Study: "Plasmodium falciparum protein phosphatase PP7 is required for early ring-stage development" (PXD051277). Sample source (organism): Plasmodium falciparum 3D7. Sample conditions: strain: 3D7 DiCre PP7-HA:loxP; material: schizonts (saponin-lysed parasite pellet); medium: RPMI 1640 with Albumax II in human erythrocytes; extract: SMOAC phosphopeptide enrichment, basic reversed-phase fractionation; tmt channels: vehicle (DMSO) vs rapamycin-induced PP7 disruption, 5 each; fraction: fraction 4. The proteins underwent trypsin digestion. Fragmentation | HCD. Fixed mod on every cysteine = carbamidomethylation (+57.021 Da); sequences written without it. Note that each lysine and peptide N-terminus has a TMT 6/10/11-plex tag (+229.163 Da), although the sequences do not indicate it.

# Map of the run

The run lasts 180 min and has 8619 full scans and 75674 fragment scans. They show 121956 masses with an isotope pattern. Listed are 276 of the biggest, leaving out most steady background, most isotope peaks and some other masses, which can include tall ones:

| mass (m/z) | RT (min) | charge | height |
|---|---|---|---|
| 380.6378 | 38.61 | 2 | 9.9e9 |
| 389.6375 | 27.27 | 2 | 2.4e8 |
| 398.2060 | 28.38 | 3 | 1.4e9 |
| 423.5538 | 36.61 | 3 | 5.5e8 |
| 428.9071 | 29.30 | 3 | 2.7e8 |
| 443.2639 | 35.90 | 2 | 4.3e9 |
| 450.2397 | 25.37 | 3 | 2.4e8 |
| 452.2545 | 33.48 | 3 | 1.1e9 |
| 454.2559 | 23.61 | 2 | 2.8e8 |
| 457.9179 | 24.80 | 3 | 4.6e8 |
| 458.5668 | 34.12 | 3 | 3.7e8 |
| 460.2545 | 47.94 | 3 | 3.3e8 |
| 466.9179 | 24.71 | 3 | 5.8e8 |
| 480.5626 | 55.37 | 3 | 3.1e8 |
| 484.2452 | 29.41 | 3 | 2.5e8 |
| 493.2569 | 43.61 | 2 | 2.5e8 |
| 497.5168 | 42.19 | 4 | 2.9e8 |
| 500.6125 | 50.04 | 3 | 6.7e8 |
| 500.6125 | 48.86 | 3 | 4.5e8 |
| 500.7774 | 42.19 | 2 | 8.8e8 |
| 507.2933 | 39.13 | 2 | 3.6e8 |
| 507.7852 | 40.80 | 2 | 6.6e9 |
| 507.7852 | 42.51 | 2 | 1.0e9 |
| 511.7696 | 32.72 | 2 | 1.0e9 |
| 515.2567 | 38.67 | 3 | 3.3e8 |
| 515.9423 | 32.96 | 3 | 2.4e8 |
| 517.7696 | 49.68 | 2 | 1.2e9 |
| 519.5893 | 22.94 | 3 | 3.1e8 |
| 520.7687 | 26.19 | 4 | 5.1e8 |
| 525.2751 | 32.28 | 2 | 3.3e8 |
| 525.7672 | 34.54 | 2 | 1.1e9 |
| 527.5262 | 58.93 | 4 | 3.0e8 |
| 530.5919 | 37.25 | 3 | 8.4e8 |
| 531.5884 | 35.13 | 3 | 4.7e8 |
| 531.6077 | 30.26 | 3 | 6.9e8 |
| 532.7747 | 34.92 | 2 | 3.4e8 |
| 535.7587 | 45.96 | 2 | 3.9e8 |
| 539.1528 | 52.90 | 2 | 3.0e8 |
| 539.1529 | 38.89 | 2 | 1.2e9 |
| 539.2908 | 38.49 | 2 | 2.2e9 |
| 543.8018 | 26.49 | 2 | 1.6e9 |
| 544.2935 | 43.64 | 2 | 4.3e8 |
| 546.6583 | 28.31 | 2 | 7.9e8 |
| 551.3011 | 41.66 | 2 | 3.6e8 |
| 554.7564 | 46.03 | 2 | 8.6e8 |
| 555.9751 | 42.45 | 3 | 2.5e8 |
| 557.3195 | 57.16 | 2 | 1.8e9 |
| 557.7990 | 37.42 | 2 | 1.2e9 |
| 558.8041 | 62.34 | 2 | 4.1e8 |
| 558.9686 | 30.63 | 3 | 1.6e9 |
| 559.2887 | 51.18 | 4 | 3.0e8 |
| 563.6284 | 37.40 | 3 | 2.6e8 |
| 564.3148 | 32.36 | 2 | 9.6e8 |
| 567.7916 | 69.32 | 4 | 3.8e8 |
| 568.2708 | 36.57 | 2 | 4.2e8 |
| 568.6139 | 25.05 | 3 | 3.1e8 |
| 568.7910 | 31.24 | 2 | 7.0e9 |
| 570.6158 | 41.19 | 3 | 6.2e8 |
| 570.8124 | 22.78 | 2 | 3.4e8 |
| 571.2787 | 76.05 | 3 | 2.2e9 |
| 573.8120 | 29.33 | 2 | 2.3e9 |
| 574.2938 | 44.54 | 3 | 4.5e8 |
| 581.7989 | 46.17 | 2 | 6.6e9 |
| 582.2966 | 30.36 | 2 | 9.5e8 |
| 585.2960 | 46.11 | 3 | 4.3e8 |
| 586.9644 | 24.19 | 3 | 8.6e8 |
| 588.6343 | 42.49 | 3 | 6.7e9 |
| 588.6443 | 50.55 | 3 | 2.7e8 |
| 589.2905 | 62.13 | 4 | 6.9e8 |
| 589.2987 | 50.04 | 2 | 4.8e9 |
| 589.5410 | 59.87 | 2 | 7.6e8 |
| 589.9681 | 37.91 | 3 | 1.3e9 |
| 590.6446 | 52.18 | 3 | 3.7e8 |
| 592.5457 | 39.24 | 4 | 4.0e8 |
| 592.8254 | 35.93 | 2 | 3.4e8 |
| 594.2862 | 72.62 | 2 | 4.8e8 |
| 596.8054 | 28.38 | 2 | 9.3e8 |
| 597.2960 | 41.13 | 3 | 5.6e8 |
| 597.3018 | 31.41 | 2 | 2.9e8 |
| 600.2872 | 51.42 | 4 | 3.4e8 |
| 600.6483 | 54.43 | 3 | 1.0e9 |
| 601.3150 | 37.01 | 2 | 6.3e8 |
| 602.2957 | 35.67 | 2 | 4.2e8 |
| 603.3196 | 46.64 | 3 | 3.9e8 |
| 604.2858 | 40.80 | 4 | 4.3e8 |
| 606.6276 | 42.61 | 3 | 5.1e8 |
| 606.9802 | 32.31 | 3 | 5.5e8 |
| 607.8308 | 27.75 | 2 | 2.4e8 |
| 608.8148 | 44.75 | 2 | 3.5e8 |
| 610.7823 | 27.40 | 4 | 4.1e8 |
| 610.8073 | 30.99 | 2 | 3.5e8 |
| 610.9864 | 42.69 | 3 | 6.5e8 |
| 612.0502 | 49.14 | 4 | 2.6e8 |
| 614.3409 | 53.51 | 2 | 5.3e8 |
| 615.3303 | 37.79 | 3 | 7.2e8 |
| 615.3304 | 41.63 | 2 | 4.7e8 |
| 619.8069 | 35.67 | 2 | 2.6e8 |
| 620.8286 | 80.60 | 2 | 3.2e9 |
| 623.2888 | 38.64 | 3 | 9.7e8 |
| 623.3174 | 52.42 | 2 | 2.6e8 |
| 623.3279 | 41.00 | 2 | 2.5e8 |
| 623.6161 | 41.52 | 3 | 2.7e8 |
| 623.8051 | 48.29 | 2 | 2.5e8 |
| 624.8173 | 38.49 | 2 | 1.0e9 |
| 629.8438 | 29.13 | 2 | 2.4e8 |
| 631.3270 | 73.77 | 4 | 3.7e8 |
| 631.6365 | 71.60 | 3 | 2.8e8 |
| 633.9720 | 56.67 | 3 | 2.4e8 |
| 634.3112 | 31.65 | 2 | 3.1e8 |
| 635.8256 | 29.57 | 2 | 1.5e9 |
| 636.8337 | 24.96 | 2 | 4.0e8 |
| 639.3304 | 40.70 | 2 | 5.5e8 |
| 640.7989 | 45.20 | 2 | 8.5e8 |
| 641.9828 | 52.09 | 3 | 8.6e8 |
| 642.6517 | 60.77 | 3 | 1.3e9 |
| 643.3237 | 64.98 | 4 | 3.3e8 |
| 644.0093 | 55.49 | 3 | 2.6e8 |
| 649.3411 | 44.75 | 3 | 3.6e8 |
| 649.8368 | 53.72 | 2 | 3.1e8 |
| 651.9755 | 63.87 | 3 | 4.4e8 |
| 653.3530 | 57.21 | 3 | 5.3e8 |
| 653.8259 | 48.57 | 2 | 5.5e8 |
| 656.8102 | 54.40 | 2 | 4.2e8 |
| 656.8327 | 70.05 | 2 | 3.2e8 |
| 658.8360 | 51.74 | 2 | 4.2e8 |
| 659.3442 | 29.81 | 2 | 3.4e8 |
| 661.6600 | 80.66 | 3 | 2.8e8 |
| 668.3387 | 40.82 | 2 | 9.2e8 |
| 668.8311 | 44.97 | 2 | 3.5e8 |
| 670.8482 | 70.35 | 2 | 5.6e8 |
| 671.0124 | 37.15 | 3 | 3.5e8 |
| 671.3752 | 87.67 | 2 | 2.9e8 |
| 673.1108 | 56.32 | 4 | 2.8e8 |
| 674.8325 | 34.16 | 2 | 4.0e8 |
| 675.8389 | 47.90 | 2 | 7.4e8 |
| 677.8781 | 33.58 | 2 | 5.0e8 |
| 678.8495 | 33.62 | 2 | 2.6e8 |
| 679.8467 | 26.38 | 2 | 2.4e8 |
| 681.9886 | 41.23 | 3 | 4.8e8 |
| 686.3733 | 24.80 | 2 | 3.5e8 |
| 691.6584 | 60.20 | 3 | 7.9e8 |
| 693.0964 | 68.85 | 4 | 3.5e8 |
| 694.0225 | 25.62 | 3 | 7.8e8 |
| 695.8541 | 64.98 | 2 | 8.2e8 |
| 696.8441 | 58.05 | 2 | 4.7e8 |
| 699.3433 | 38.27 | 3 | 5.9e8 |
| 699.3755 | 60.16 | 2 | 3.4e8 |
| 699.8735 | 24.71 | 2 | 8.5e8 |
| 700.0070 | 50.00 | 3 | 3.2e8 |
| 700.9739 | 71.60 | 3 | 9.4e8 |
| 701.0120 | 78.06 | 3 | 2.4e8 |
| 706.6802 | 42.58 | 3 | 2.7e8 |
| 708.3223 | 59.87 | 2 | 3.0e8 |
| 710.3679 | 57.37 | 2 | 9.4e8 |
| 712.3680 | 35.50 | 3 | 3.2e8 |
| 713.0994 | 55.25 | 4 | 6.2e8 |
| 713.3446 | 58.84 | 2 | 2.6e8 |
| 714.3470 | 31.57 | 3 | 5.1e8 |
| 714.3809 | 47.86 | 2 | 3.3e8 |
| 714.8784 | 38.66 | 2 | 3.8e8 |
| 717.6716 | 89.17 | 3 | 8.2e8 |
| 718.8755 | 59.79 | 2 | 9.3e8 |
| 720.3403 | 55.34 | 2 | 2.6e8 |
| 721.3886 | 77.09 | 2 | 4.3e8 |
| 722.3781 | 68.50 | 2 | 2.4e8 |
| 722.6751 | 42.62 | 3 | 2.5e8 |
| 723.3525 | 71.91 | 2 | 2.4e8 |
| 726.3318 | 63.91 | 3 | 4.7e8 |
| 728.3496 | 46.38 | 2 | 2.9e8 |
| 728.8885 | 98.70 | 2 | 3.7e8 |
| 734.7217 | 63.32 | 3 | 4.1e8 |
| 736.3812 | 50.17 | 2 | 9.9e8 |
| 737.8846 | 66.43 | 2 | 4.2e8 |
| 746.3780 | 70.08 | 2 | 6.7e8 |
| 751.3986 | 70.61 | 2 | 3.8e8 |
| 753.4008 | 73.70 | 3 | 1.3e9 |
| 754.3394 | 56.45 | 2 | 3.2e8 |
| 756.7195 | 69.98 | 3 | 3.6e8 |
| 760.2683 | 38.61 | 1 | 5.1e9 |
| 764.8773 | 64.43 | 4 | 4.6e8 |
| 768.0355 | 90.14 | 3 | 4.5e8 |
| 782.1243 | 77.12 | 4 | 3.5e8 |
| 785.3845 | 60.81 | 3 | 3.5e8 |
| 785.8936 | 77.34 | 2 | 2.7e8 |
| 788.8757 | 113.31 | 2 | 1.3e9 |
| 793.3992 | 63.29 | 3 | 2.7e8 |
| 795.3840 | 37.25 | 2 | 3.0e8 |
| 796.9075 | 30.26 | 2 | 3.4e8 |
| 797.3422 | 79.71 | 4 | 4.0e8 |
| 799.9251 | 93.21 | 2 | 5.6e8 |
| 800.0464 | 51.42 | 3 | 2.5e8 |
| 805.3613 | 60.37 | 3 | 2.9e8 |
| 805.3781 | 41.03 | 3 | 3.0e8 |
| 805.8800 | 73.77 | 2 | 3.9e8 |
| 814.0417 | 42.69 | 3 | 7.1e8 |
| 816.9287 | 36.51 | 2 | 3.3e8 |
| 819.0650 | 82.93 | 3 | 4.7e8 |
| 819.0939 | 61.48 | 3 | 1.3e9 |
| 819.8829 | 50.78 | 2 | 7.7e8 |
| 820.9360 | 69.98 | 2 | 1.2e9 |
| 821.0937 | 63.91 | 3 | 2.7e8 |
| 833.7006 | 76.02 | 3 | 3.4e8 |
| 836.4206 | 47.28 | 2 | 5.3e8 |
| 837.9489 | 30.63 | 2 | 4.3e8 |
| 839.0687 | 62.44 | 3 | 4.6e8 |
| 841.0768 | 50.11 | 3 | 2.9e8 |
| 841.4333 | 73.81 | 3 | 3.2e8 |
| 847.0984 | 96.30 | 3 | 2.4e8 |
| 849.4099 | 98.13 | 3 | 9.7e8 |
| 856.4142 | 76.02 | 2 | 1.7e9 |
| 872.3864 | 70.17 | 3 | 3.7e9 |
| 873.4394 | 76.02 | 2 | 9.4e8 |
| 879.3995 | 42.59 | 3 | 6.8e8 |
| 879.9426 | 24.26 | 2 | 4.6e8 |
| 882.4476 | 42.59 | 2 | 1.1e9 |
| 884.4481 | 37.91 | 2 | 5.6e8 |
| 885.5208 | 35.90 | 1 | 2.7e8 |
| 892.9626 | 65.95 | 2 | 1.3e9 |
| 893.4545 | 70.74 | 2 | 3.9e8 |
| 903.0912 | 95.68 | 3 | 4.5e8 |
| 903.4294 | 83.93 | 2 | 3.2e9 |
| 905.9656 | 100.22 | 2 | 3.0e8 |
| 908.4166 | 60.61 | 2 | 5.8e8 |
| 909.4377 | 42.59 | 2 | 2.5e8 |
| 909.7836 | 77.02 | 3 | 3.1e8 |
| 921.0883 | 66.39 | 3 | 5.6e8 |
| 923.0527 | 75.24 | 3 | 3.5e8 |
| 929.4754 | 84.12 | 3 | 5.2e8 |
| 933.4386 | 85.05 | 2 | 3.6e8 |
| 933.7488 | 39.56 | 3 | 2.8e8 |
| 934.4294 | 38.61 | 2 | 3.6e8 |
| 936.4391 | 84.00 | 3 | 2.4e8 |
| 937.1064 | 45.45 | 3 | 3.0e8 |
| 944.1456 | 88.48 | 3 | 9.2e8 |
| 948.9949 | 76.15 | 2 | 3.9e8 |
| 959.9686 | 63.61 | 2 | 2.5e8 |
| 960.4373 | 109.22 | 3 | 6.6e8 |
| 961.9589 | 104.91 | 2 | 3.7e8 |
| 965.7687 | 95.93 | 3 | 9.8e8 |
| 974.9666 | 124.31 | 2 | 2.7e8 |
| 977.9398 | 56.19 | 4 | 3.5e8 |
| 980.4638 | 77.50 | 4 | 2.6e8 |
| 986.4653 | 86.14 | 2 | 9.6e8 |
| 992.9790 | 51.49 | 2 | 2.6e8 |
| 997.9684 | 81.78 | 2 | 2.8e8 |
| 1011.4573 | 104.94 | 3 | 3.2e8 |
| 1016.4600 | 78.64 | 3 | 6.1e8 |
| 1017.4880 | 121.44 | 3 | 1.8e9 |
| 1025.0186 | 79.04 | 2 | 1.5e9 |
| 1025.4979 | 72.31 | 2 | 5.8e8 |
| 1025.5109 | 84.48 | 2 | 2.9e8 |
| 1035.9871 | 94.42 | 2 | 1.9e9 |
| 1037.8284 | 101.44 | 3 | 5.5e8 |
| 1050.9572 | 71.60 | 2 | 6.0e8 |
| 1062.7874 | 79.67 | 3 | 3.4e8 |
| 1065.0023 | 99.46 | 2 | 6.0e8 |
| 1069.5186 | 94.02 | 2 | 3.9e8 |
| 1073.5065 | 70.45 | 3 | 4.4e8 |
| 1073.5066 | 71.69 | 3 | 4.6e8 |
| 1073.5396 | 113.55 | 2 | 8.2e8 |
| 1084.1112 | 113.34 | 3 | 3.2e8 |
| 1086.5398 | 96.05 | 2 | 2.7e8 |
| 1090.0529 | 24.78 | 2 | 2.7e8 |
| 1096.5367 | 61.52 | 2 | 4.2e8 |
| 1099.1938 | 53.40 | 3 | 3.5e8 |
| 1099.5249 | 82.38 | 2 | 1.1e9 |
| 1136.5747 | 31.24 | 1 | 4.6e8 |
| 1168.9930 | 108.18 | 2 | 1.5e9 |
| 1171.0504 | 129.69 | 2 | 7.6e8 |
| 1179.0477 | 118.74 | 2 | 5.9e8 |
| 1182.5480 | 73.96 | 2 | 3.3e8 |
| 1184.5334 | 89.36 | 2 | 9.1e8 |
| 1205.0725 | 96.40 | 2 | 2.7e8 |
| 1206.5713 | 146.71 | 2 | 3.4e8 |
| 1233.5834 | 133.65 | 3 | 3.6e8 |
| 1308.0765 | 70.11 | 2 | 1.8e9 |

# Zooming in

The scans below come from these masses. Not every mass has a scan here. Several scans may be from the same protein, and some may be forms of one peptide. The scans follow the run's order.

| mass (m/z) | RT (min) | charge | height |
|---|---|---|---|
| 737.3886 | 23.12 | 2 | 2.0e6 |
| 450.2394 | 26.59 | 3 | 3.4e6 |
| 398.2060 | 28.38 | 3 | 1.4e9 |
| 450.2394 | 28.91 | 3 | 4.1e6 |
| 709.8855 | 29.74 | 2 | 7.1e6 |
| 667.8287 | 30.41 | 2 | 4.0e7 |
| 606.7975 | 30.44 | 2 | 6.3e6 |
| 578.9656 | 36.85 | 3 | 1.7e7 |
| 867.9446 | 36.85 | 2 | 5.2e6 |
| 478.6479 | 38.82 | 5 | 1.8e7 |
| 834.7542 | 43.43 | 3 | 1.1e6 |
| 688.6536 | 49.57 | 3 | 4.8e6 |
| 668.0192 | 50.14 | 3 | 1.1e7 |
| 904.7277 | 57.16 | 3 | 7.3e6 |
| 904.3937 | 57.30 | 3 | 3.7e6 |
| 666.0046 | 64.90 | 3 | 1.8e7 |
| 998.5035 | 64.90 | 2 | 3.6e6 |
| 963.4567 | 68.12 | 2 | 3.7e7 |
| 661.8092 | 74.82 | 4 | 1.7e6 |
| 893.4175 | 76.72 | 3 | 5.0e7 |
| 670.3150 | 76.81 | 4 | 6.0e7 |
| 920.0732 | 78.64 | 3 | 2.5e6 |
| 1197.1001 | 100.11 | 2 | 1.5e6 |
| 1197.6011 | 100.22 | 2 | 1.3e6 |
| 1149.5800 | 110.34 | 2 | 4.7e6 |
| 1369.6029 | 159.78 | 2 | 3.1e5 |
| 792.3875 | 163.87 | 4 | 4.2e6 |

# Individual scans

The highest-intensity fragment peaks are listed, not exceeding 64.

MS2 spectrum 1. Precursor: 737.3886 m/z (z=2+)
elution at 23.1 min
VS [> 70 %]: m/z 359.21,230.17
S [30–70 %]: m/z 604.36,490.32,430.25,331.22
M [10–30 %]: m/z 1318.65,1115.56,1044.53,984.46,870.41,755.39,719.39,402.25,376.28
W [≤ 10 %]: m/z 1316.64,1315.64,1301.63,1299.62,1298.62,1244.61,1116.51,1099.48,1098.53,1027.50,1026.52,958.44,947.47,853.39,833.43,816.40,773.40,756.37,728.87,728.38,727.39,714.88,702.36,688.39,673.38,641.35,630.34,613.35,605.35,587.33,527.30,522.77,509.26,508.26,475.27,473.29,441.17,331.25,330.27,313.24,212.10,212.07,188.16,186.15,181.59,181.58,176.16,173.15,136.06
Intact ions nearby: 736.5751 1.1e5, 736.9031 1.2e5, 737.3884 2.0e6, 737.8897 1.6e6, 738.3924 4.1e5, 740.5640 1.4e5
Rank 1: EAPNNN[Deamidated]NNK
How sure: 99%
Not ruled out: nothing close
Interpreted peaks:
* 376.28 = y1+
* 490.32 = y2+
* 604.36 = y3+
* 719.39 = y4+
* 833.43 = y5+
* 947.47 = y6+
* 1044.53 = y7+
* 522.77 = y7++
* 1115.56 = y8+
* 359.21 = b1+
* 430.25 = b2+
* 527.30 = b3+
* 641.35 = b4+
* 755.39 = b5+
* 870.41 = b6+
* 984.46 = b7+
* 473.29 = y2-NH3+
* 587.33 = y3-NH3+
* 702.36 = y4-NH3+
* 816.40 = y5-NH3+
* 1027.50 = y7-NH3+
* 853.39 = b6-NH3+
* 331.22 = a1+
* 402.25 = a2+
* 613.35 = a4+
* 727.39 = a5+
* 728.38 = precursor-H2O++
* 728.87 = precursor-NH3++
* 212.10 = internal-PN
* 441.17 = internal-PNNN[Deamidated]
* 230.17 = cleaved tag

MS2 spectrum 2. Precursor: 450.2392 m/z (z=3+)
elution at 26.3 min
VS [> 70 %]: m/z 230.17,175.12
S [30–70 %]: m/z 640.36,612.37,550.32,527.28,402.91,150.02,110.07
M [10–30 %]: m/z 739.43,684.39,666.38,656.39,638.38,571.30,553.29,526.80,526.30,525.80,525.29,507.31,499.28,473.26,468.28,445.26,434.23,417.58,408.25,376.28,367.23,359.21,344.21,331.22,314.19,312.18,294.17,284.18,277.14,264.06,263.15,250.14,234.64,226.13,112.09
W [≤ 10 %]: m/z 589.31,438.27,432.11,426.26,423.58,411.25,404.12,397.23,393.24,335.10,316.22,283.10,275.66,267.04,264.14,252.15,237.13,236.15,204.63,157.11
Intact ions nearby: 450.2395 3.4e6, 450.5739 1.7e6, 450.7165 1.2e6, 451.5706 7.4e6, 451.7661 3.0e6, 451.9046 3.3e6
Rank 1: NTS[Phospho]GLVHRR
How sure: 95%
Not ruled out: nothing close
Interpreted peaks:
* 175.12 = y1+
* 331.22 = y2+
* 468.28 = y3+
* 234.64 = y3++
* 284.18 = y4++
* 344.21 = b1+
* 445.26 = b2+
* 157.11 = y1-H2O+
* 314.19 = y2-NH3+
* 226.13 = y3-NH3++
* 550.32 = y4-NH3+
* 275.66 = y4-NH3++
* 571.30 = b4-H3PO4+
* 684.39 = b5-H3PO4+
* 316.22 = a1+
* 417.58 = precursor-H3PO4+++
* 393.24 = internal-VHR
* 110.07 = immonium H
* 112.09 = immonium R-NH3
* 230.17 = cleaved tag

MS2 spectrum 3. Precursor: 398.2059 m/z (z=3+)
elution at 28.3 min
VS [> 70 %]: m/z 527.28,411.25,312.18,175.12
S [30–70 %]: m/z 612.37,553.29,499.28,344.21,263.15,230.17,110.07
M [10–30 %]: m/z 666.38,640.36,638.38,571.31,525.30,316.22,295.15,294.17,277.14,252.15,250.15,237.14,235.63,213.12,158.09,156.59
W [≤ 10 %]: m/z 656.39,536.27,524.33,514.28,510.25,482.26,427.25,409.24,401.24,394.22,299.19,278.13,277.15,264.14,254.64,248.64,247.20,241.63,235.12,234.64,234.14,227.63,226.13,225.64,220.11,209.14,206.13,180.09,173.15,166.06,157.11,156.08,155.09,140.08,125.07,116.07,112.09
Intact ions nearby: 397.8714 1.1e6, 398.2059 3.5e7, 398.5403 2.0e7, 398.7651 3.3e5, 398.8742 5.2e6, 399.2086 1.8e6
Compared with scan 2, this peptide measures about 156.10 Da lighter. The peaks in common include that scan's b1+ and y1+. Shifted by that mass, divided by the ion's charge: that scan's y3+ to 312.18 (y2+ here), y3++ to 156.59 (y2++ here), y4++ to 206.13 (y3++ here).
Rank 1: NTS[Phospho]GLVHR
How sure: 65%
Not ruled out: NT[Phospho]SGLVHR (30%)
Interpreted peaks (top candidate):
* 175.12 = y1+
* 312.18 = y2+
* 156.59 = y2++
* 411.25 = y3+
* 206.13 = y3++
* 524.33 = y4+
* 344.21 = b1+
* 157.11 = y1-H2O+
* 158.09 = y1-NH3+
* 294.17 = y2-H2O+
* 295.15 = y2-NH3+
* 394.22 = y3-NH3+
* 427.25 = b2-H2O+
* 514.28 = b3-H3PO4+
* 571.31 = b4-H3PO4+
* 316.22 = a1+
* 209.14 = internal-VH-CO
* 237.14 = internal-VH
* 110.07 = immonium H
* 112.09 = immonium R-NH3
* 230.17 = cleaved tag

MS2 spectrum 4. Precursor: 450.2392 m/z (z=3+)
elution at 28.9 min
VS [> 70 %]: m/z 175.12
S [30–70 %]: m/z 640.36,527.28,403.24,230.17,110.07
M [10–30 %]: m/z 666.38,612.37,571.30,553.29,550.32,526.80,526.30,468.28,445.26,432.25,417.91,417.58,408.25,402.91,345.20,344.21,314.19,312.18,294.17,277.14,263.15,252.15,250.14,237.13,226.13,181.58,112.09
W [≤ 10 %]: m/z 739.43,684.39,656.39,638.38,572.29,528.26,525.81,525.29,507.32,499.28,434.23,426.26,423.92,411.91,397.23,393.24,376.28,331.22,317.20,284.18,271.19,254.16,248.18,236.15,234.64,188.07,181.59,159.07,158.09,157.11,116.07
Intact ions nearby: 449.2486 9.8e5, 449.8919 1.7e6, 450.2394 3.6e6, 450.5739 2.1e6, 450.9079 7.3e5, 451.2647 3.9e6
Same precursor as scan 2, but 3 min later. Recurring here: that scan's b1+, b2+, y1+, y2+, y3+, y3++ and y4++.
Rank 1: NTS[Phospho]GLVHRR
How sure: 95%
Not ruled out: nothing close
Interpreted peaks:
* 175.12 = y1+
* 331.22 = y2+
* 468.28 = y3+
* 234.64 = y3++
* 284.18 = y4++
* 344.21 = b1+
* 445.26 = b2+
* 157.11 = y1-H2O+
* 158.09 = y1-NH3+
* 314.19 = y2-NH3+
* 226.13 = y3-NH3++
* 550.32 = y4-NH3+
* 571.30 = b4-H3PO4+
* 684.39 = b5-H3PO4+
* 417.58 = precursor-H3PO4+++
* 393.24 = internal-VHR
* 110.07 = immonium H
* 112.09 = immonium R-NH3
* 230.17 = cleaved tag

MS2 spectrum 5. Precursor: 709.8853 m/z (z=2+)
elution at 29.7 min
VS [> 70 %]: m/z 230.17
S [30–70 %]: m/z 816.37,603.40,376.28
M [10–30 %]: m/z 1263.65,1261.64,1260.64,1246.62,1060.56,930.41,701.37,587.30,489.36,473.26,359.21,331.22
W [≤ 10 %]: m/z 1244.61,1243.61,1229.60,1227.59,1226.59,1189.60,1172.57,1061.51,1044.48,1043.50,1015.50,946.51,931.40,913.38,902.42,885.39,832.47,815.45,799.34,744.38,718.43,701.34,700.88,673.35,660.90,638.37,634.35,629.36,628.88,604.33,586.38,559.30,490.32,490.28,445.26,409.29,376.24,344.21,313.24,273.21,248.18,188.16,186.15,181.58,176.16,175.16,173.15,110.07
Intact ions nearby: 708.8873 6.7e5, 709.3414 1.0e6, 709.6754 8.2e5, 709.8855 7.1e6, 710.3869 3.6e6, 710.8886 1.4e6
Rank 1: ENNNDNLK
How sure: 99%
Not ruled out: nothing close
Interpreted peaks:
* 376.28 = y1+
* 489.36 = y2+
* 603.40 = y3+
* 718.43 = y4+
* 832.47 = y5+
* 946.51 = y6+
* 1060.56 = y7+
* 359.21 = b1+
* 473.26 = b2+
* 587.30 = b3+
* 701.34 = b4+
* 816.37 = b5+
* 930.41 = b6+
* 1043.50 = b7+
* 586.38 = y3-NH3+
* 815.45 = y5-NH3+
* 799.34 = b5-NH3+
* 913.38 = b6-NH3+
* 331.22 = a1+
* 445.26 = a2+
* 559.30 = a3+
* 673.35 = a4+
* 902.42 = a6+
* 1015.50 = a7+
* 700.88 = precursor-H2O++
* 701.37 = precursor-NH3++
* 230.17 = cleaved tag

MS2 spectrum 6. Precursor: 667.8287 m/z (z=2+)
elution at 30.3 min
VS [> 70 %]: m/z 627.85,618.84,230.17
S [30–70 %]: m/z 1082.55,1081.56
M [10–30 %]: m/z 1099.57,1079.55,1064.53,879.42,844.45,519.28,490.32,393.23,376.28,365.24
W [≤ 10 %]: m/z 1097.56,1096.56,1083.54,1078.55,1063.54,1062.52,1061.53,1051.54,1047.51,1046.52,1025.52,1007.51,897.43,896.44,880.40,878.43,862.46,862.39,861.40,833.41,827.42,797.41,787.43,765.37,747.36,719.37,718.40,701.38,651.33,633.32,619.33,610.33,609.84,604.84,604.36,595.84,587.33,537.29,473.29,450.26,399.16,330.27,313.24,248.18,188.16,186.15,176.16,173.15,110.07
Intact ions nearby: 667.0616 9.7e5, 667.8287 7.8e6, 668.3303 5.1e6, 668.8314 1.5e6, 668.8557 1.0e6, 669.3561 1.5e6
Rank 1: YGS[Phospho]NNNK
How sure: 99%
Not ruled out: nothing close
Interpreted peaks:
* 376.28 = y1+
* 490.32 = y2+
* 604.36 = y3+
* 718.40 = y4+
* 393.23 = b1+
* 450.26 = b2+
* 473.29 = y2-NH3+
* 587.33 = y3-NH3+
* 701.38 = y4-NH3+
* 787.43 = y5-H3PO4+
* 844.45 = y6-H3PO4+
* 519.28 = b3-H3PO4+
* 633.32 = b4-H3PO4+
* 747.36 = b5-H3PO4+
* 861.40 = b6-H3PO4+
* 365.24 = a1+
* 618.84 = precursor-H3PO4++
* 230.17 = cleaved tag

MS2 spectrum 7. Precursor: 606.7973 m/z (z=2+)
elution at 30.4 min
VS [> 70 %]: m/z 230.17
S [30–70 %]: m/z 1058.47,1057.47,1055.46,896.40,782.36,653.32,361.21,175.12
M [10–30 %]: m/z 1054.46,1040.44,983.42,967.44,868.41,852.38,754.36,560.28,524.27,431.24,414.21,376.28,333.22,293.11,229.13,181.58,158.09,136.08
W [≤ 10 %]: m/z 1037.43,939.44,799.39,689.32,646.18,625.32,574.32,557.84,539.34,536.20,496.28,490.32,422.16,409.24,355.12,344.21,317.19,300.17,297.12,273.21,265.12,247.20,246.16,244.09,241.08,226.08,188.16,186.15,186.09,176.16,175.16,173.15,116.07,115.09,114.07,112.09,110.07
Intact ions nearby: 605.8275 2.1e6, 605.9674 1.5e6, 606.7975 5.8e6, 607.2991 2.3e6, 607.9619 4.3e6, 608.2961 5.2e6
Rank 1: MYEENAAR
How sure: 99%
Not ruled out: nothing close
Interpreted peaks:
* 175.12 = y1+
* 246.16 = y2+
* 317.19 = y3+
* 431.24 = y4+
* 560.28 = y5+
* 689.32 = y6+
* 852.38 = y7+
* 361.21 = b1+
* 524.27 = b2+
* 653.32 = b3+
* 782.36 = b4+
* 896.40 = b5+
* 967.44 = b6+
* 158.09 = y1-NH3+
* 229.13 = y2-NH3+
* 300.17 = y3-NH3+
* 414.21 = y4-NH3+
* 333.22 = a1+
* 496.28 = a2+
* 625.32 = a3+
* 754.36 = a4+
* 868.41 = a5+
* 939.44 = a6+
* 186.09 = internal-NA
* 226.08 = internal-EN-H2O
* 244.09 = internal-EN
* 265.12 = internal-YE-CO
* 293.11 = internal-YE
* 422.16 = internal-YEE
* 536.20 = internal-YEEN
* 112.09 = immonium R-NH3
* 136.08 = immonium Y
* 230.17 = cleaved tag

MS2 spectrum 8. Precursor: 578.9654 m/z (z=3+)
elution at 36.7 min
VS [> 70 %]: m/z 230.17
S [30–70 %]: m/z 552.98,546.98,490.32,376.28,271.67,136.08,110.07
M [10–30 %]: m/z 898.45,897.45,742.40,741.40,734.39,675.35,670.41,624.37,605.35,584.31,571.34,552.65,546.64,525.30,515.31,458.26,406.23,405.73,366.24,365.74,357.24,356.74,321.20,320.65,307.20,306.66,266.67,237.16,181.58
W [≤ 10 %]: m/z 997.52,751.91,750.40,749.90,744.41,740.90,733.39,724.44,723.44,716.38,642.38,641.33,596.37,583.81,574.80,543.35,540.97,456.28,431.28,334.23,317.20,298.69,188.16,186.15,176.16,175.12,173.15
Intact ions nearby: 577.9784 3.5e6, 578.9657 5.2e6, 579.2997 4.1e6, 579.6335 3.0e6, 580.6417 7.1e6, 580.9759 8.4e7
Rank 1: SRS[Phospho]VVYEDNK
How sure: 99%
Not ruled out: nothing close
Interpreted peaks:
* 376.28 = y1+
* 490.32 = y2+
* 605.35 = y3+
* 734.39 = y4+
* 897.45 = y5+
* 317.20 = b1+
* 237.16 = b2++
* 320.65 = b3++
* 716.38 = y4-H2O+
* 456.28 = b2-NH3+
* 271.67 = b3-H3PO4++
* 321.20 = b4-H3PO4++
* 136.08 = immonium Y
* 230.17 = cleaved tag

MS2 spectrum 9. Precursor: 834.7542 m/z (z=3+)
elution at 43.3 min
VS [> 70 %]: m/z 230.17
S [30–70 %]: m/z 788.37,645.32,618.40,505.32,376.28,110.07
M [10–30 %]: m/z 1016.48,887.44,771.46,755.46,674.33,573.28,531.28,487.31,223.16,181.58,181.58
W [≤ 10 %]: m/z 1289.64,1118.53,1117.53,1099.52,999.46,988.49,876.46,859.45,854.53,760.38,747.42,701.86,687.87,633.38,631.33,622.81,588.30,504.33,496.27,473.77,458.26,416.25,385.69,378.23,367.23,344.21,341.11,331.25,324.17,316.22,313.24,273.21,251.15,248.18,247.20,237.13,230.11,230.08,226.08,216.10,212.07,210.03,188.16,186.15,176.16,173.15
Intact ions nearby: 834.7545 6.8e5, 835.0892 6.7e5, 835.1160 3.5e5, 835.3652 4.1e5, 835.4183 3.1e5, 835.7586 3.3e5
Rank 1: NNDTNVETQNDSSVHIEK
How sure: 99%
Not ruled out: nothing close
Interpreted peaks:
* 376.28 = y1+
* 505.32 = y2+
* 618.40 = y3+
* 755.46 = y4+
* 378.23 = y4++
* 854.53 = y5+
* 344.21 = b1+
* 458.26 = b2+
* 573.28 = b3+
* 674.33 = b4+
* 788.37 = b5+
* 887.44 = b6+
* 1016.48 = b7+
* 1117.53 = b8+
* 487.31 = y2-H2O+
* 1099.52 = b8-H2O+
* 316.22 = a1+
* 760.38 = a5+
* 859.45 = a6+
* 988.49 = a7+
* 216.10 = internal-TN
* 223.16 = internal-HI-CO
* 230.08 = internal-ND
* 230.11 = internal-TQ
* 237.13 = internal-VH
* 251.15 = internal-HI
* 324.17 = internal-SVH
* 110.07 = immonium H
* 230.17 = cleaved tag
* 1118.53 = b8+ iso1

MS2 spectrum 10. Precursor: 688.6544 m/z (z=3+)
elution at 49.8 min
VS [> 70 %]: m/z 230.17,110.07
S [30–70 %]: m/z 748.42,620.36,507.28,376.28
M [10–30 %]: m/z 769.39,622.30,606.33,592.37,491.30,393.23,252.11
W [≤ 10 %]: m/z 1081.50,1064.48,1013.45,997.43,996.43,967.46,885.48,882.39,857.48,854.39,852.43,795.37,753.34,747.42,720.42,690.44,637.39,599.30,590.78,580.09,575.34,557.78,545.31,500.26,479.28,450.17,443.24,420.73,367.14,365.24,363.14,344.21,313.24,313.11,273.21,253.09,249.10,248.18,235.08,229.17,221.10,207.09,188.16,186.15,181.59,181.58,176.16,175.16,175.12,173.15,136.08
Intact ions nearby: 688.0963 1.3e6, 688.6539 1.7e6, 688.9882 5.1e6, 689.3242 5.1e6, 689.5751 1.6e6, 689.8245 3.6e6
Rank 1: YNIQHNDT[Phospho]YDDK
How sure: 99%
Not ruled out: nothing close
Interpreted peaks:
* 376.28 = y1+
* 491.30 = y2+
* 606.33 = y3+
* 769.39 = y4+
* 393.23 = b1+
* 507.28 = b2+
* 620.36 = b3+
* 748.42 = b4+
* 885.48 = b5+
* 443.24 = b5++
* 500.26 = b6++
* 557.78 = b7++
* 852.43 = y5-H3PO4+
* 967.46 = y6-H3PO4+
* 1081.50 = y7-H3PO4+
* 599.30 = b8-H3PO4++
* 365.24 = a1+
* 479.28 = a2+
* 592.37 = a3+
* 720.42 = a4+
* 857.48 = a5+
* 252.11 = internal-HN
* 367.14 = internal-HND
* 110.07 = immonium H
* 136.08 = immonium Y
* 230.17 = cleaved tag

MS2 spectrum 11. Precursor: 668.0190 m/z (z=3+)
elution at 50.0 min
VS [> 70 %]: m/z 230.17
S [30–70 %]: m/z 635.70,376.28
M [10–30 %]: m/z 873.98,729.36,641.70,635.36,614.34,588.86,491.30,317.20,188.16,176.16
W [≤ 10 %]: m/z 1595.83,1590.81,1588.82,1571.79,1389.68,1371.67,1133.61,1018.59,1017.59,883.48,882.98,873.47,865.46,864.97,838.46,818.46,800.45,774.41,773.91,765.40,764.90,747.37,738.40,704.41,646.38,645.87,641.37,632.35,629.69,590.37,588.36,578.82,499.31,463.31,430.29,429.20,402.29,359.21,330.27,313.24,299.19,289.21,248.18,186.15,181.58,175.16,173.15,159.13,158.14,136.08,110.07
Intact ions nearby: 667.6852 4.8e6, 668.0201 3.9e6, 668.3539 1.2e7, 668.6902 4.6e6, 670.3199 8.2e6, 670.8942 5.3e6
Rank 1: SIS[Phospho]DDKNNVDK
How sure: 99%
Not ruled out: nothing close
Interpreted peaks:
* 376.28 = y1+
* 491.30 = y2+
* 590.37 = y3+
* 704.41 = y4+
* 818.46 = y5+
* 588.36 = y6++
* 645.87 = y7++
* 317.20 = b1+
* 430.29 = b2+
* 800.45 = y5-H2O+
* 499.31 = b3-H3PO4+
* 614.34 = b4-H3PO4+
* 729.36 = b5-H3PO4+
* 747.37 = b9-H2O++
* 764.90 = b10-H3PO4++
* 289.21 = a1+
* 402.29 = a2+
* 635.36 = precursor-H3PO4+++
* 230.17 = cleaved tag
* 588.86 = y6++ iso1
* 635.70 = precursor-H3PO4+++ iso1
* 646.38 = y7++ iso1

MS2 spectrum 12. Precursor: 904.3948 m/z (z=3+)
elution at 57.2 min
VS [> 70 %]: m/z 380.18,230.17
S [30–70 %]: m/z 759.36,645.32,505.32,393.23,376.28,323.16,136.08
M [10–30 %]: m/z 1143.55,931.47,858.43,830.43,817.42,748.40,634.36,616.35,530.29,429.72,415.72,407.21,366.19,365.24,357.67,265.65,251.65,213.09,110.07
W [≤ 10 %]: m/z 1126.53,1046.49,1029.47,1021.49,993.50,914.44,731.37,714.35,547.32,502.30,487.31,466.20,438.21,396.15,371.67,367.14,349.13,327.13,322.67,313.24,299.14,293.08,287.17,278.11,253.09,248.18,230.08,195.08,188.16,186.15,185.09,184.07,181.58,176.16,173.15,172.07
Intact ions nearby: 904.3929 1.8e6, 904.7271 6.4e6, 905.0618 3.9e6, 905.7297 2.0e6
Rank 1: YHDNVYYNGDPDNS[Phospho]NEEK
How sure: 99%
Not ruled out: nothing close
Interpreted peaks:
* 376.28 = y1+
* 505.32 = y2+
* 634.36 = y3+
* 748.40 = y4+
* 393.23 = b1+
* 530.29 = b2+
* 265.65 = b2++
* 645.32 = b3+
* 323.16 = b3++
* 759.36 = b4+
* 380.18 = b4++
* 858.43 = b5+
* 429.72 = b5++
* 1021.49 = b6+
* 487.31 = y2-H2O+
* 616.35 = y3-H2O+
* 817.42 = y5-H3PO4+
* 931.47 = y6-H3PO4+
* 1046.49 = y7-H3PO4+
* 1143.55 = y8-H3PO4+
* 371.67 = b4-NH3++
* 365.24 = a1+
* 502.30 = a2+
* 731.37 = a4+
* 830.43 = a5+
* 993.50 = a6+
* 172.07 = internal-NG
* 185.09 = internal-DP-CO
* 213.09 = internal-DP
* 230.08 = internal-DN
* 253.09 = internal-HD
* 278.11 = internal-YN
* 327.13 = internal-PDN
* 367.14 = internal-HDN
* 466.20 = internal-HDNV
* 110.07 = immonium H
* 136.08 = immonium Y
* 230.17 = cleaved tag

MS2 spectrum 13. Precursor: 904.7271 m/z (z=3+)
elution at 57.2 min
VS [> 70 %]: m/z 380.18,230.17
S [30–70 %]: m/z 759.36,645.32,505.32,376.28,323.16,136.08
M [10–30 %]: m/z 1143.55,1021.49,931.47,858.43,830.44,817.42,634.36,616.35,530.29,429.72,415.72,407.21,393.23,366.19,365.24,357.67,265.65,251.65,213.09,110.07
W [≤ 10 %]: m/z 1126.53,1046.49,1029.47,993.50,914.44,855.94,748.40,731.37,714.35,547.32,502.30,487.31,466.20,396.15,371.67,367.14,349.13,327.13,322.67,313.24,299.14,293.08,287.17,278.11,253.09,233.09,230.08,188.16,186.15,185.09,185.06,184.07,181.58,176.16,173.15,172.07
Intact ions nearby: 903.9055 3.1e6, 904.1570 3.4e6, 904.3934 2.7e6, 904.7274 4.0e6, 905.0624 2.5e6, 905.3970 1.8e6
Rank 1: YHDNVYYNGDPDNS[Phospho]NEEK at M+1
How sure: 95%
Not ruled out: nothing close
Interpreted peaks:
* 376.28 = y1+
* 505.32 = y2+
* 634.36 = y3+
* 748.40 = y4+
* 393.23 = b1+
* 530.29 = b2+
* 265.65 = b2++
* 645.32 = b3+
* 323.16 = b3++
* 759.36 = b4+
* 380.18 = b4++
* 858.43 = b5+
* 429.72 = b5++
* 1021.49 = b6+
* 487.31 = y2-H2O+
* 616.35 = y3-H2O+
* 731.37 = y4-NH3+
* 817.42 = y5-H3PO4+
* 931.47 = y6-H3PO4+
* 1046.49 = y7-H3PO4+
* 1143.55 = y8-H3PO4+
* 371.67 = b4-NH3++
* 365.24 = a1+
* 502.30 = a2+
* 830.44 = a5+
* 993.50 = a6+
* 172.07 = internal-NG
* 185.09 = internal-DP-CO
* 213.09 = internal-DP
* 230.08 = internal-DN
* 253.09 = internal-HD
* 278.11 = internal-YN
* 327.13 = internal-PDN
* 367.14 = internal-HDN
* 466.20 = internal-HDNV
* 110.07 = immonium H
* 136.08 = immonium Y
* 230.17 = cleaved tag

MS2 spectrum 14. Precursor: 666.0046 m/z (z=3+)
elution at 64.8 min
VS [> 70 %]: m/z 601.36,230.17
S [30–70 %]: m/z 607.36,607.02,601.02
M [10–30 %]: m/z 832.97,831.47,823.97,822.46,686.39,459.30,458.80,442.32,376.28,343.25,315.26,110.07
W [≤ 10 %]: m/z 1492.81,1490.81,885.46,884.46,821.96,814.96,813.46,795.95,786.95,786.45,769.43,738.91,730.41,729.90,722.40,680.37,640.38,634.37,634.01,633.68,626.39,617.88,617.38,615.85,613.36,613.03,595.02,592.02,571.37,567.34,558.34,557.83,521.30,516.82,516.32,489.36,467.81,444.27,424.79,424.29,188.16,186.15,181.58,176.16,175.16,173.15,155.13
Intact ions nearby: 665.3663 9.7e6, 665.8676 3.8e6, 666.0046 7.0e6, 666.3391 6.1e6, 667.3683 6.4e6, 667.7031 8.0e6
Rank 1: LVEDT[Phospho]DS[Phospho]NKK
How sure: 99%
Not ruled out: nothing close
Interpreted peaks:
* 376.28 = y1+
* 424.29 = y3++
* 343.25 = b1+
* 442.32 = b2+
* 571.37 = b3+
* 686.39 = b4+
* 458.80 = y4-H3PO4++
* 516.32 = y5-H3PO4++
* 769.43 = b5-H3PO4+
* 884.46 = b6-H3PO4+
* 315.26 = a1+
* 230.17 = cleaved tag
* 459.30 = y4-H3PO4++ iso1

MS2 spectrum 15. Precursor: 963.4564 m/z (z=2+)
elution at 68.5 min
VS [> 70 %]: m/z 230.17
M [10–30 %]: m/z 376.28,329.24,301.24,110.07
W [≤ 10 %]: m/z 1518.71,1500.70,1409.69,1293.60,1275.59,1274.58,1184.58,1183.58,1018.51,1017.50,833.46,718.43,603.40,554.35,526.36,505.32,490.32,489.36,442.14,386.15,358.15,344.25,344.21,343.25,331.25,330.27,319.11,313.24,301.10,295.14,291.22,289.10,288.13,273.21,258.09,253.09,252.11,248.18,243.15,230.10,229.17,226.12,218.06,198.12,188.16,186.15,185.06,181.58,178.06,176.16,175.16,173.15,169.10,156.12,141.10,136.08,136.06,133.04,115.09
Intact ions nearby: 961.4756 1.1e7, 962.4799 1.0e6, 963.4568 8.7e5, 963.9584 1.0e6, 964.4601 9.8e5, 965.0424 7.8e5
Rank 1: VPQPCS[Phospho]DDDNIK
How sure: 99%
Not ruled out: nothing close
Interpreted peaks:
* 376.28 = y1+
* 489.36 = y2+
* 603.40 = y3+
* 718.43 = y4+
* 833.46 = y5+
* 329.24 = b1+
* 554.35 = b3+
* 1017.50 = y7-H3PO4+
* 1274.58 = y9-H3PO4+
* 301.24 = a1+
* 526.36 = a3+
* 386.15 = internal-QPC
* 133.04 = immonium C(cam)
* 230.17 = cleaved tag
* 1018.51 = y7-H3PO4+ iso1

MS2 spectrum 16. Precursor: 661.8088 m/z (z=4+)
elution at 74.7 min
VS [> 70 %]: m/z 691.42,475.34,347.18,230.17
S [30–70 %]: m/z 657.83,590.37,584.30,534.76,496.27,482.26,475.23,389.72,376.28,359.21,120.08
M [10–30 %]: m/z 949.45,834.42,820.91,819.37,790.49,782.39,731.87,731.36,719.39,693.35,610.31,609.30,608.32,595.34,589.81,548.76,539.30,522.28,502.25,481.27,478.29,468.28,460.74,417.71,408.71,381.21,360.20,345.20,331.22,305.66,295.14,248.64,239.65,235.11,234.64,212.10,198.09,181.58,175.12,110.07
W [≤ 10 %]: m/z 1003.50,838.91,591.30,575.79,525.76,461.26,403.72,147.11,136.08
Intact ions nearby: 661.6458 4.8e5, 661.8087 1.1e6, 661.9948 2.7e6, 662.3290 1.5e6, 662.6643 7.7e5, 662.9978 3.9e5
Rank 1: EHNT[Phospho]LNTFPNM[Oxidation]ALNEDFRR
How sure: 98%
Not ruled out: nothing close
Interpreted peaks:
* 175.12 = y1+
* 331.22 = y2+
* 478.29 = y3+
* 239.65 = y3++
* 359.21 = b1+
* 496.27 = b2+
* 248.64 = b2++
* 610.31 = b3+
* 305.66 = b3++
* 461.26 = y3-NH3+
* 819.37 = y6-NH3+
* 1003.50 = y8-NH3+
* 502.25 = y8-NH3++
* 693.35 = b4-H3PO4+
* 347.18 = b4-H3PO4++
* 403.72 = b5-H3PO4++
* 460.74 = b6-H3PO4++
* 468.28 = a2+
* 110.07 = immonium H
* 120.08 = immonium F
* 230.17 = cleaved tag

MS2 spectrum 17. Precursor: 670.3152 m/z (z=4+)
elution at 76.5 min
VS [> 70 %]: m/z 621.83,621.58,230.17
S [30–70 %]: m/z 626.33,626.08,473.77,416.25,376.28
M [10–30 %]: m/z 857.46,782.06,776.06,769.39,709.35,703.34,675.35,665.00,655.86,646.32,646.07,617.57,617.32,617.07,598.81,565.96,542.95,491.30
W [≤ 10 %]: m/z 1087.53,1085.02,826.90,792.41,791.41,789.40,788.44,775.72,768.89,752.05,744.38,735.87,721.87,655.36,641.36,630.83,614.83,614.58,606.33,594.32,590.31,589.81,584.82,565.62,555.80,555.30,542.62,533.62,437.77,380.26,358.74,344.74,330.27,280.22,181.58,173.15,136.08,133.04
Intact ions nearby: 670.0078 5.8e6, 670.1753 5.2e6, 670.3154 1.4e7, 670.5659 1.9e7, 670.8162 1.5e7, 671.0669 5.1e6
Rank 1: KEDDYSLCRS[Phospho]IS[Phospho]DDK
How sure: 95%
Not ruled out: nothing close
Interpreted peaks:
* 376.28 = y1+
* 491.30 = y2+
* 606.33 = y3+
* 358.74 = b2++
* 416.25 = b3++
* 473.77 = b4++
* 555.30 = b5++
* 598.81 = b6++
* 655.36 = b7++
* 542.62 = b9+++
* 675.35 = y4-H3PO4+
* 788.44 = y5-H3PO4+
* 589.81 = b6-H2O++
* 133.04 = immonium C(cam)
* 136.08 = immonium Y
* 230.17 = cleaved tag
* 542.95 = b9+++ iso1
* 555.80 = b5++ iso1
* 590.31 = b6-H2O++ iso1

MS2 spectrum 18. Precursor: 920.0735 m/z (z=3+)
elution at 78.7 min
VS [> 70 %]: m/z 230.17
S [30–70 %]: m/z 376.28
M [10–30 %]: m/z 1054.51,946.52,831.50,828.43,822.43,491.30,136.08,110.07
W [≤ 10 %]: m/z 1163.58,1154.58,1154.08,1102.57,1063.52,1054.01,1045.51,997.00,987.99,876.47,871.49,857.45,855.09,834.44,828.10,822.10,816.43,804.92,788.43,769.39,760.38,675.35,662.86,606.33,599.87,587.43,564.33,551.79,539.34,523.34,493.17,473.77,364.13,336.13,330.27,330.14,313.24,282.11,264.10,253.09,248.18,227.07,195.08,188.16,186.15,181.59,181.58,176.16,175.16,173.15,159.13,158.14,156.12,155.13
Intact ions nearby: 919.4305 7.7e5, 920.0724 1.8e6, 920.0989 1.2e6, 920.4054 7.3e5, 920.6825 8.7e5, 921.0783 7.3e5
Rank 1: KEDDY[Phospho]SLCRS[Phospho]IS[Phospho]DDK
How sure: 50%
Not ruled out: KEDDY[Phospho]S[Phospho]LCRSIS[Phospho]DDK (25%); KEDDYS[Phospho]LCRS[Phospho]IS[Phospho]DDK (20%)
Interpreted peaks (top candidate):
* 376.28 = y1+
* 491.30 = y2+
* 606.33 = y3+
* 587.43 = b1+
* 831.50 = b3+
* 946.52 = b4+
* 473.77 = b4++
* 675.35 = y4-H3PO4+
* 788.43 = y5-H3PO4+
* 136.08 = immonium Y
* 230.17 = cleaved tag

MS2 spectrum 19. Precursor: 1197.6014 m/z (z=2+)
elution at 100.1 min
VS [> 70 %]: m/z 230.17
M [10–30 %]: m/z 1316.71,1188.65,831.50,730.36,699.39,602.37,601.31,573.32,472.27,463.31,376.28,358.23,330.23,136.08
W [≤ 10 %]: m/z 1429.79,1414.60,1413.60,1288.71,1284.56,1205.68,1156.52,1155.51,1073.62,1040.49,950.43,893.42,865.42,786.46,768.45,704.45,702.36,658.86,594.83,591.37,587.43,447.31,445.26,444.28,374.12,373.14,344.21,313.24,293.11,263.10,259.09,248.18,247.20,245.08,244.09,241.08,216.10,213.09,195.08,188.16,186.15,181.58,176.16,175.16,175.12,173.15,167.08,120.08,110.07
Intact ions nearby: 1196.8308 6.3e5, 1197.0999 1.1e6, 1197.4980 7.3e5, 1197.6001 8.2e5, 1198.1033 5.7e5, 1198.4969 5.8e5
Rank 1: QNEEYFDEEYIIQSK at M+1
How sure: 99%
Not ruled out: nothing close
Interpreted peaks:
* 376.28 = y1+
* 463.31 = y2+
* 591.37 = y3+
* 704.45 = y4+
* 358.23 = b1+
* 472.27 = b2+
* 601.31 = b3+
* 730.36 = b4+
* 893.42 = b5+
* 1040.49 = b6+
* 1155.51 = b7+
* 1284.56 = b8+
* 1413.60 = b9+
* 330.23 = a1+
* 444.28 = a2+
* 573.32 = a3+
* 702.36 = a4+
* 865.42 = a5+
* 373.14 = internal-NEE
* 374.12 = internal-DEE
* 120.08 = immonium F
* 136.08 = immonium Y
* 230.17 = cleaved tag
* 1156.52 = b7+ iso1
* 1414.60 = b9+ iso1

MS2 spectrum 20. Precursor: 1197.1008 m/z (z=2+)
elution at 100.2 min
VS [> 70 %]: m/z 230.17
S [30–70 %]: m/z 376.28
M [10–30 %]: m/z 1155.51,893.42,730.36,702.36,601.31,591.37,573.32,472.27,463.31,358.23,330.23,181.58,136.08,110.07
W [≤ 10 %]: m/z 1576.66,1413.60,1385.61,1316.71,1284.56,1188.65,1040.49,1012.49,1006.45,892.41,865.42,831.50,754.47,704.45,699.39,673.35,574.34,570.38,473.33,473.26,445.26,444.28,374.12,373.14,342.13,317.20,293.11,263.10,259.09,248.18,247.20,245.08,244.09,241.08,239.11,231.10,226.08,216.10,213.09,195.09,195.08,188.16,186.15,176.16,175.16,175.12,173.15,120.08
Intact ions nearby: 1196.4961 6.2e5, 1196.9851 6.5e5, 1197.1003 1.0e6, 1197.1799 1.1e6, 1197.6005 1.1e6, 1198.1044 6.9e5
Rank 1: QNEEYFDEEYIIQSK
How sure: 99%
Not ruled out: nothing close
Interpreted peaks:
* 376.28 = y1+
* 463.31 = y2+
* 591.37 = y3+
* 704.45 = y4+
* 358.23 = b1+
* 472.27 = b2+
* 601.31 = b3+
* 730.36 = b4+
* 893.42 = b5+
* 1040.49 = b6+
* 1155.51 = b7+
* 1284.56 = b8+
* 1413.60 = b9+
* 1576.66 = b10+
* 574.34 = y3-NH3+
* 330.23 = a1+
* 444.28 = a2+
* 573.32 = a3+
* 702.36 = a4+
* 865.42 = a5+
* 1012.49 = a6+
* 1385.61 = a9+
* 216.10 = internal-QS
* 226.08 = internal-NE-H2O
* 231.10 = internal-EE-CO
* 241.08 = internal-EE-H2O
* 244.09 = internal-NE
* 245.08 = internal-DE
* 259.09 = internal-EE
* 263.10 = internal-FD
* 293.11 = internal-EY
* 373.14 = internal-NEE
* 374.12 = internal-DEE
* 120.08 = immonium F
* 136.08 = immonium Y
* 230.17 = cleaved tag

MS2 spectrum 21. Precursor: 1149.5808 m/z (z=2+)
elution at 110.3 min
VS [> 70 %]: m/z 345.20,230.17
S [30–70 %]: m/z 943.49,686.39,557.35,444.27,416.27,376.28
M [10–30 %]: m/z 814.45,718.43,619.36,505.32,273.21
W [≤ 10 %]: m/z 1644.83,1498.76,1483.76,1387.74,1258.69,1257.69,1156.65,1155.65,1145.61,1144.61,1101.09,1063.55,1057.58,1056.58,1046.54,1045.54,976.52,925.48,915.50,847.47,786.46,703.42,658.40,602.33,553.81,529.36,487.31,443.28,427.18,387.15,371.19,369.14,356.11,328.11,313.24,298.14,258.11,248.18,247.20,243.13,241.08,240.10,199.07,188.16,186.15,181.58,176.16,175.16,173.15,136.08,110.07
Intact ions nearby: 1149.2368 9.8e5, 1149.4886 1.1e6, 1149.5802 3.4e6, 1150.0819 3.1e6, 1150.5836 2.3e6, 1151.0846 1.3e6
Rank 1: DVIEQEIVS[Phospho]EEVNEK
How sure: 99%
Not ruled out: nothing close
Interpreted peaks:
* 376.28 = y1+
* 505.32 = y2+
* 619.36 = y3+
* 718.43 = y4+
* 847.47 = y5+
* 976.52 = y6+
* 345.20 = b1+
* 444.27 = b2+
* 557.35 = b3+
* 686.39 = b4+
* 814.45 = b5+
* 943.49 = b6+
* 1056.58 = b7+
* 1155.65 = b8+
* 487.31 = y2-H2O+
* 602.33 = y3-NH3+
* 1045.54 = y7-H3PO4+
* 1144.61 = y8-H3PO4+
* 1257.69 = y9-H3PO4+
* 925.48 = b6-H2O+
* 416.27 = a2+
* 529.36 = a3+
* 658.40 = a4+
* 786.46 = a5+
* 915.50 = a6+
* 240.10 = internal-EQ-H2O
* 243.13 = internal-IE
* 258.11 = internal-EQ
* 369.14 = internal-EQE-H2O
* 371.19 = internal-IEQ
* 387.15 = internal-EQE
* 230.17 = cleaved tag
* 1046.54 = y7-H3PO4+ iso1
* 1057.58 = b7+ iso1
* 1145.61 = y8-H3PO4+ iso1
* 1156.65 = b8+ iso1
* 1258.69 = y9-H3PO4+ iso1

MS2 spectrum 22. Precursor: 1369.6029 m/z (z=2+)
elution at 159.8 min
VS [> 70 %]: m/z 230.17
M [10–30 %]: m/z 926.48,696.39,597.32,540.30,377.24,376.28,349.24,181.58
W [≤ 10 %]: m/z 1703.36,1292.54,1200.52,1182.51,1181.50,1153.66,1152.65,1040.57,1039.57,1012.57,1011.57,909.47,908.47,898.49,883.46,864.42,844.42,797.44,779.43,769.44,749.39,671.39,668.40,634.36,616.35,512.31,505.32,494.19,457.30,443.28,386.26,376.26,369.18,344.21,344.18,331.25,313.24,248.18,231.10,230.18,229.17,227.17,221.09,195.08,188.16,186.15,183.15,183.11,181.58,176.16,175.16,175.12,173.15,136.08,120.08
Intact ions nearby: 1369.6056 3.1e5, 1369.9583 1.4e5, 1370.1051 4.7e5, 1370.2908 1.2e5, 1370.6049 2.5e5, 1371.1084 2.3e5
Rank 1: FYGVTEILVES[Phospho]CS[Phospho]DDEEK
How sure: 99%
Not ruled out: nothing close
Interpreted peaks:
* 376.28 = y1+
* 505.32 = y2+
* 634.36 = y3+
* 749.39 = y4+
* 864.42 = y5+
* 377.24 = b1+
* 540.30 = b2+
* 597.32 = b3+
* 696.39 = b4+
* 797.44 = b5+
* 926.48 = b6+
* 1039.57 = b7+
* 1152.65 = b8+
* 616.35 = y3-H2O+
* 779.43 = b5-H2O+
* 908.47 = b6-H2O+
* 349.24 = a1+
* 512.31 = a2+
* 668.40 = a4+
* 769.44 = a5+
* 898.49 = a6+
* 1011.57 = a7+
* 221.09 = internal-YG
* 227.17 = internal-IL
* 231.10 = internal-TE
* 344.18 = internal-TEI
* 120.08 = immonium F
* 136.08 = immonium Y
* 230.17 = cleaved tag
* 1040.57 = b7+ iso1

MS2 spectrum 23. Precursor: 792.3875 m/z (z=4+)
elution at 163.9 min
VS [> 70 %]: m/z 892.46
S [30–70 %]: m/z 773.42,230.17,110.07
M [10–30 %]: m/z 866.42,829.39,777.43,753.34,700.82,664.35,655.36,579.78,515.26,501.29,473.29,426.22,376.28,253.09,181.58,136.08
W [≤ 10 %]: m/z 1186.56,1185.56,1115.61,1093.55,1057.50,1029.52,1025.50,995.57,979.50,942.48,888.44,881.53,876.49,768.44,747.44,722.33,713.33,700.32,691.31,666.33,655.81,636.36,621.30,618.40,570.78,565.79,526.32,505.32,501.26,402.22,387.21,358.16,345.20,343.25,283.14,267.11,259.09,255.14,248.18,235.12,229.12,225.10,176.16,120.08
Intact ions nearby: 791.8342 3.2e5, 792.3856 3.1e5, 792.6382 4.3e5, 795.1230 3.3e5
Rank 1: IS[Phospho]NELLNVNS[Phospho]VIEDIVHDPHIHNR
How sure: 90%
Not ruled out: nothing close
Interpreted peaks:
* 426.22 = y3+
* 773.42 = y6+
* 387.21 = y6++
* 888.44 = y7+
* 1025.50 = y8+
* 343.25 = b1+
* 753.34 = b4+
* 866.42 = b5+
* 979.50 = b6+
* 1093.55 = b7+
* 526.32 = b3-H3PO4+
* 655.36 = b4-H3PO4+
* 768.44 = b5-H3PO4+
* 881.53 = b6-H3PO4+
* 995.57 = b7-H3PO4+
* 358.16 = internal-IED
* 110.07 = immonium H
* 230.17 = cleaved tag

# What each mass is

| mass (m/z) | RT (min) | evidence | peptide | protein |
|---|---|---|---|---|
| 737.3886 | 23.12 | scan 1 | EAPNNN[Deamidated]NNK | leucine--tRNA ligase (C6KT64) |
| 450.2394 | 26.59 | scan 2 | NTS[Phospho]GLVHRR | Mature parasite-infected erythrocyte surface antigen (Q8I492) |
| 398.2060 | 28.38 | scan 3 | NTS[Phospho]GLVHR (site uncertain) | Mature parasite-infected erythrocyte surface antigen (Q8I492) |
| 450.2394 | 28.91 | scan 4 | NTS[Phospho]GLVHRR | Mature parasite-infected erythrocyte surface antigen (Q8I492) |
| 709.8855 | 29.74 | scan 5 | ENNNDNLK | leucine--tRNA ligase (C6KT64) |
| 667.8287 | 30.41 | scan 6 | YGS[Phospho]NNNK | Kinase (Q8IEF3) |
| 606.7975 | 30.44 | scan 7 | MYEENAAR | Mature parasite-infected erythrocyte surface antigen (Q8I492) |
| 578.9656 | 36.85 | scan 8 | SRS[Phospho]VVYEDNK | Kinase (Q8IEF3) |
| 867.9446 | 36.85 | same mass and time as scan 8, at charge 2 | SRS[Phospho]VVYEDNK | Kinase (Q8IEF3) |
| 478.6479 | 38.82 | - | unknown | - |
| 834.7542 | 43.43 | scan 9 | NNDTNVETQNDSSVHIEK | leucine--tRNA ligase (C6KT64) |
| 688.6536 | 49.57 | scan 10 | YNIQHNDT[Phospho]YDDK | Kinase (Q8IEF3) |
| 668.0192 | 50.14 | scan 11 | SIS[Phospho]DDKNNVDK | leucine--tRNA ligase (C6KT64) |
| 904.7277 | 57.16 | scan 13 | YHDNVYYNGDPDNS[Phospho]NEEK at M+1 | Kinase (Q8IEF3) |
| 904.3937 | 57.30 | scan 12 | YHDNVYYNGDPDNS[Phospho]NEEK | Kinase (Q8IEF3) |
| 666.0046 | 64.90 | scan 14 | LVEDT[Phospho]DS[Phospho]NKK | leucine--tRNA ligase (C6KT64) |
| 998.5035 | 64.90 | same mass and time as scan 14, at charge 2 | LVEDT[Phospho]DS[Phospho]NKK | leucine--tRNA ligase (C6KT64) |
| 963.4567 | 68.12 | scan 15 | VPQPCS[Phospho]DDDNIK | Kinase (Q8IEF3) |
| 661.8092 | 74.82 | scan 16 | EHNT[Phospho]LNTFPNM[Oxidation]ALNEDFRR | Mature parasite-infected erythrocyte surface antigen (Q8I492) |
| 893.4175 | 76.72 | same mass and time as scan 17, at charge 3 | KEDDYSLCRS[Phospho]IS[Phospho]DDK | leucine--tRNA ligase (C6KT64) |
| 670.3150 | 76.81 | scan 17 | KEDDYSLCRS[Phospho]IS[Phospho]DDK | leucine--tRNA ligase (C6KT64) |
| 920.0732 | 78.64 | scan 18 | KEDDY[Phospho]SLCRS[Phospho]IS[Phospho]DDK (site uncertain) | leucine--tRNA ligase (C6KT64) |
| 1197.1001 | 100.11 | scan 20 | QNEEYFDEEYIIQSK | Mature parasite-infected erythrocyte surface antigen (Q8I492) |
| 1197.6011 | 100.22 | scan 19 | QNEEYFDEEYIIQSK at M+1 | Mature parasite-infected erythrocyte surface antigen (Q8I492) |
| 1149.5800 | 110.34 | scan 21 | DVIEQEIVS[Phospho]EEVNEK | Mature parasite-infected erythrocyte surface antigen (Q8I492) |
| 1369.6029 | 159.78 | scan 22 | FYGVTEILVES[Phospho]CS[Phospho]DDEEK | Kinase (Q8IEF3) |
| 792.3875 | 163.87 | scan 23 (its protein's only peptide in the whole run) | IS[Phospho]NELLNVNS[Phospho]VIEDIVHDPHIHNR | AP-2 complex subunit mu, putative (Q8I5M5) (rests on one peptide) |

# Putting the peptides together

- Scans 1, 5, 9, 11, 14, 17 and 18: 6 peptides of leucine--tRNA ligase (PF3D7_0622800, C6KT64). These scans cover residues 114-133, 136-145, 312-320 and 1226-1251 of its 1447 residues.
- Scans 2, 3, 4, 7, 16, 19, 20 and 21: 6 peptides of Mature parasite-infected erythrocyte surface antigen (PF3D7_0500800, Q8I492). These scans cover residues 1157-1171, 1274-1282, 1303-1336 and 1398-1405 of its 1434 residues.
- Scans 6, 8, 10, 12, 13, 15 and 22: 6 peptides of Kinase (PF3D7_1316100, Q8IEF3). These scans cover residues 63-80, 512-521, 542-548, 1006-1017, 1374-1391 and 1411-1422 of its 1601 residues.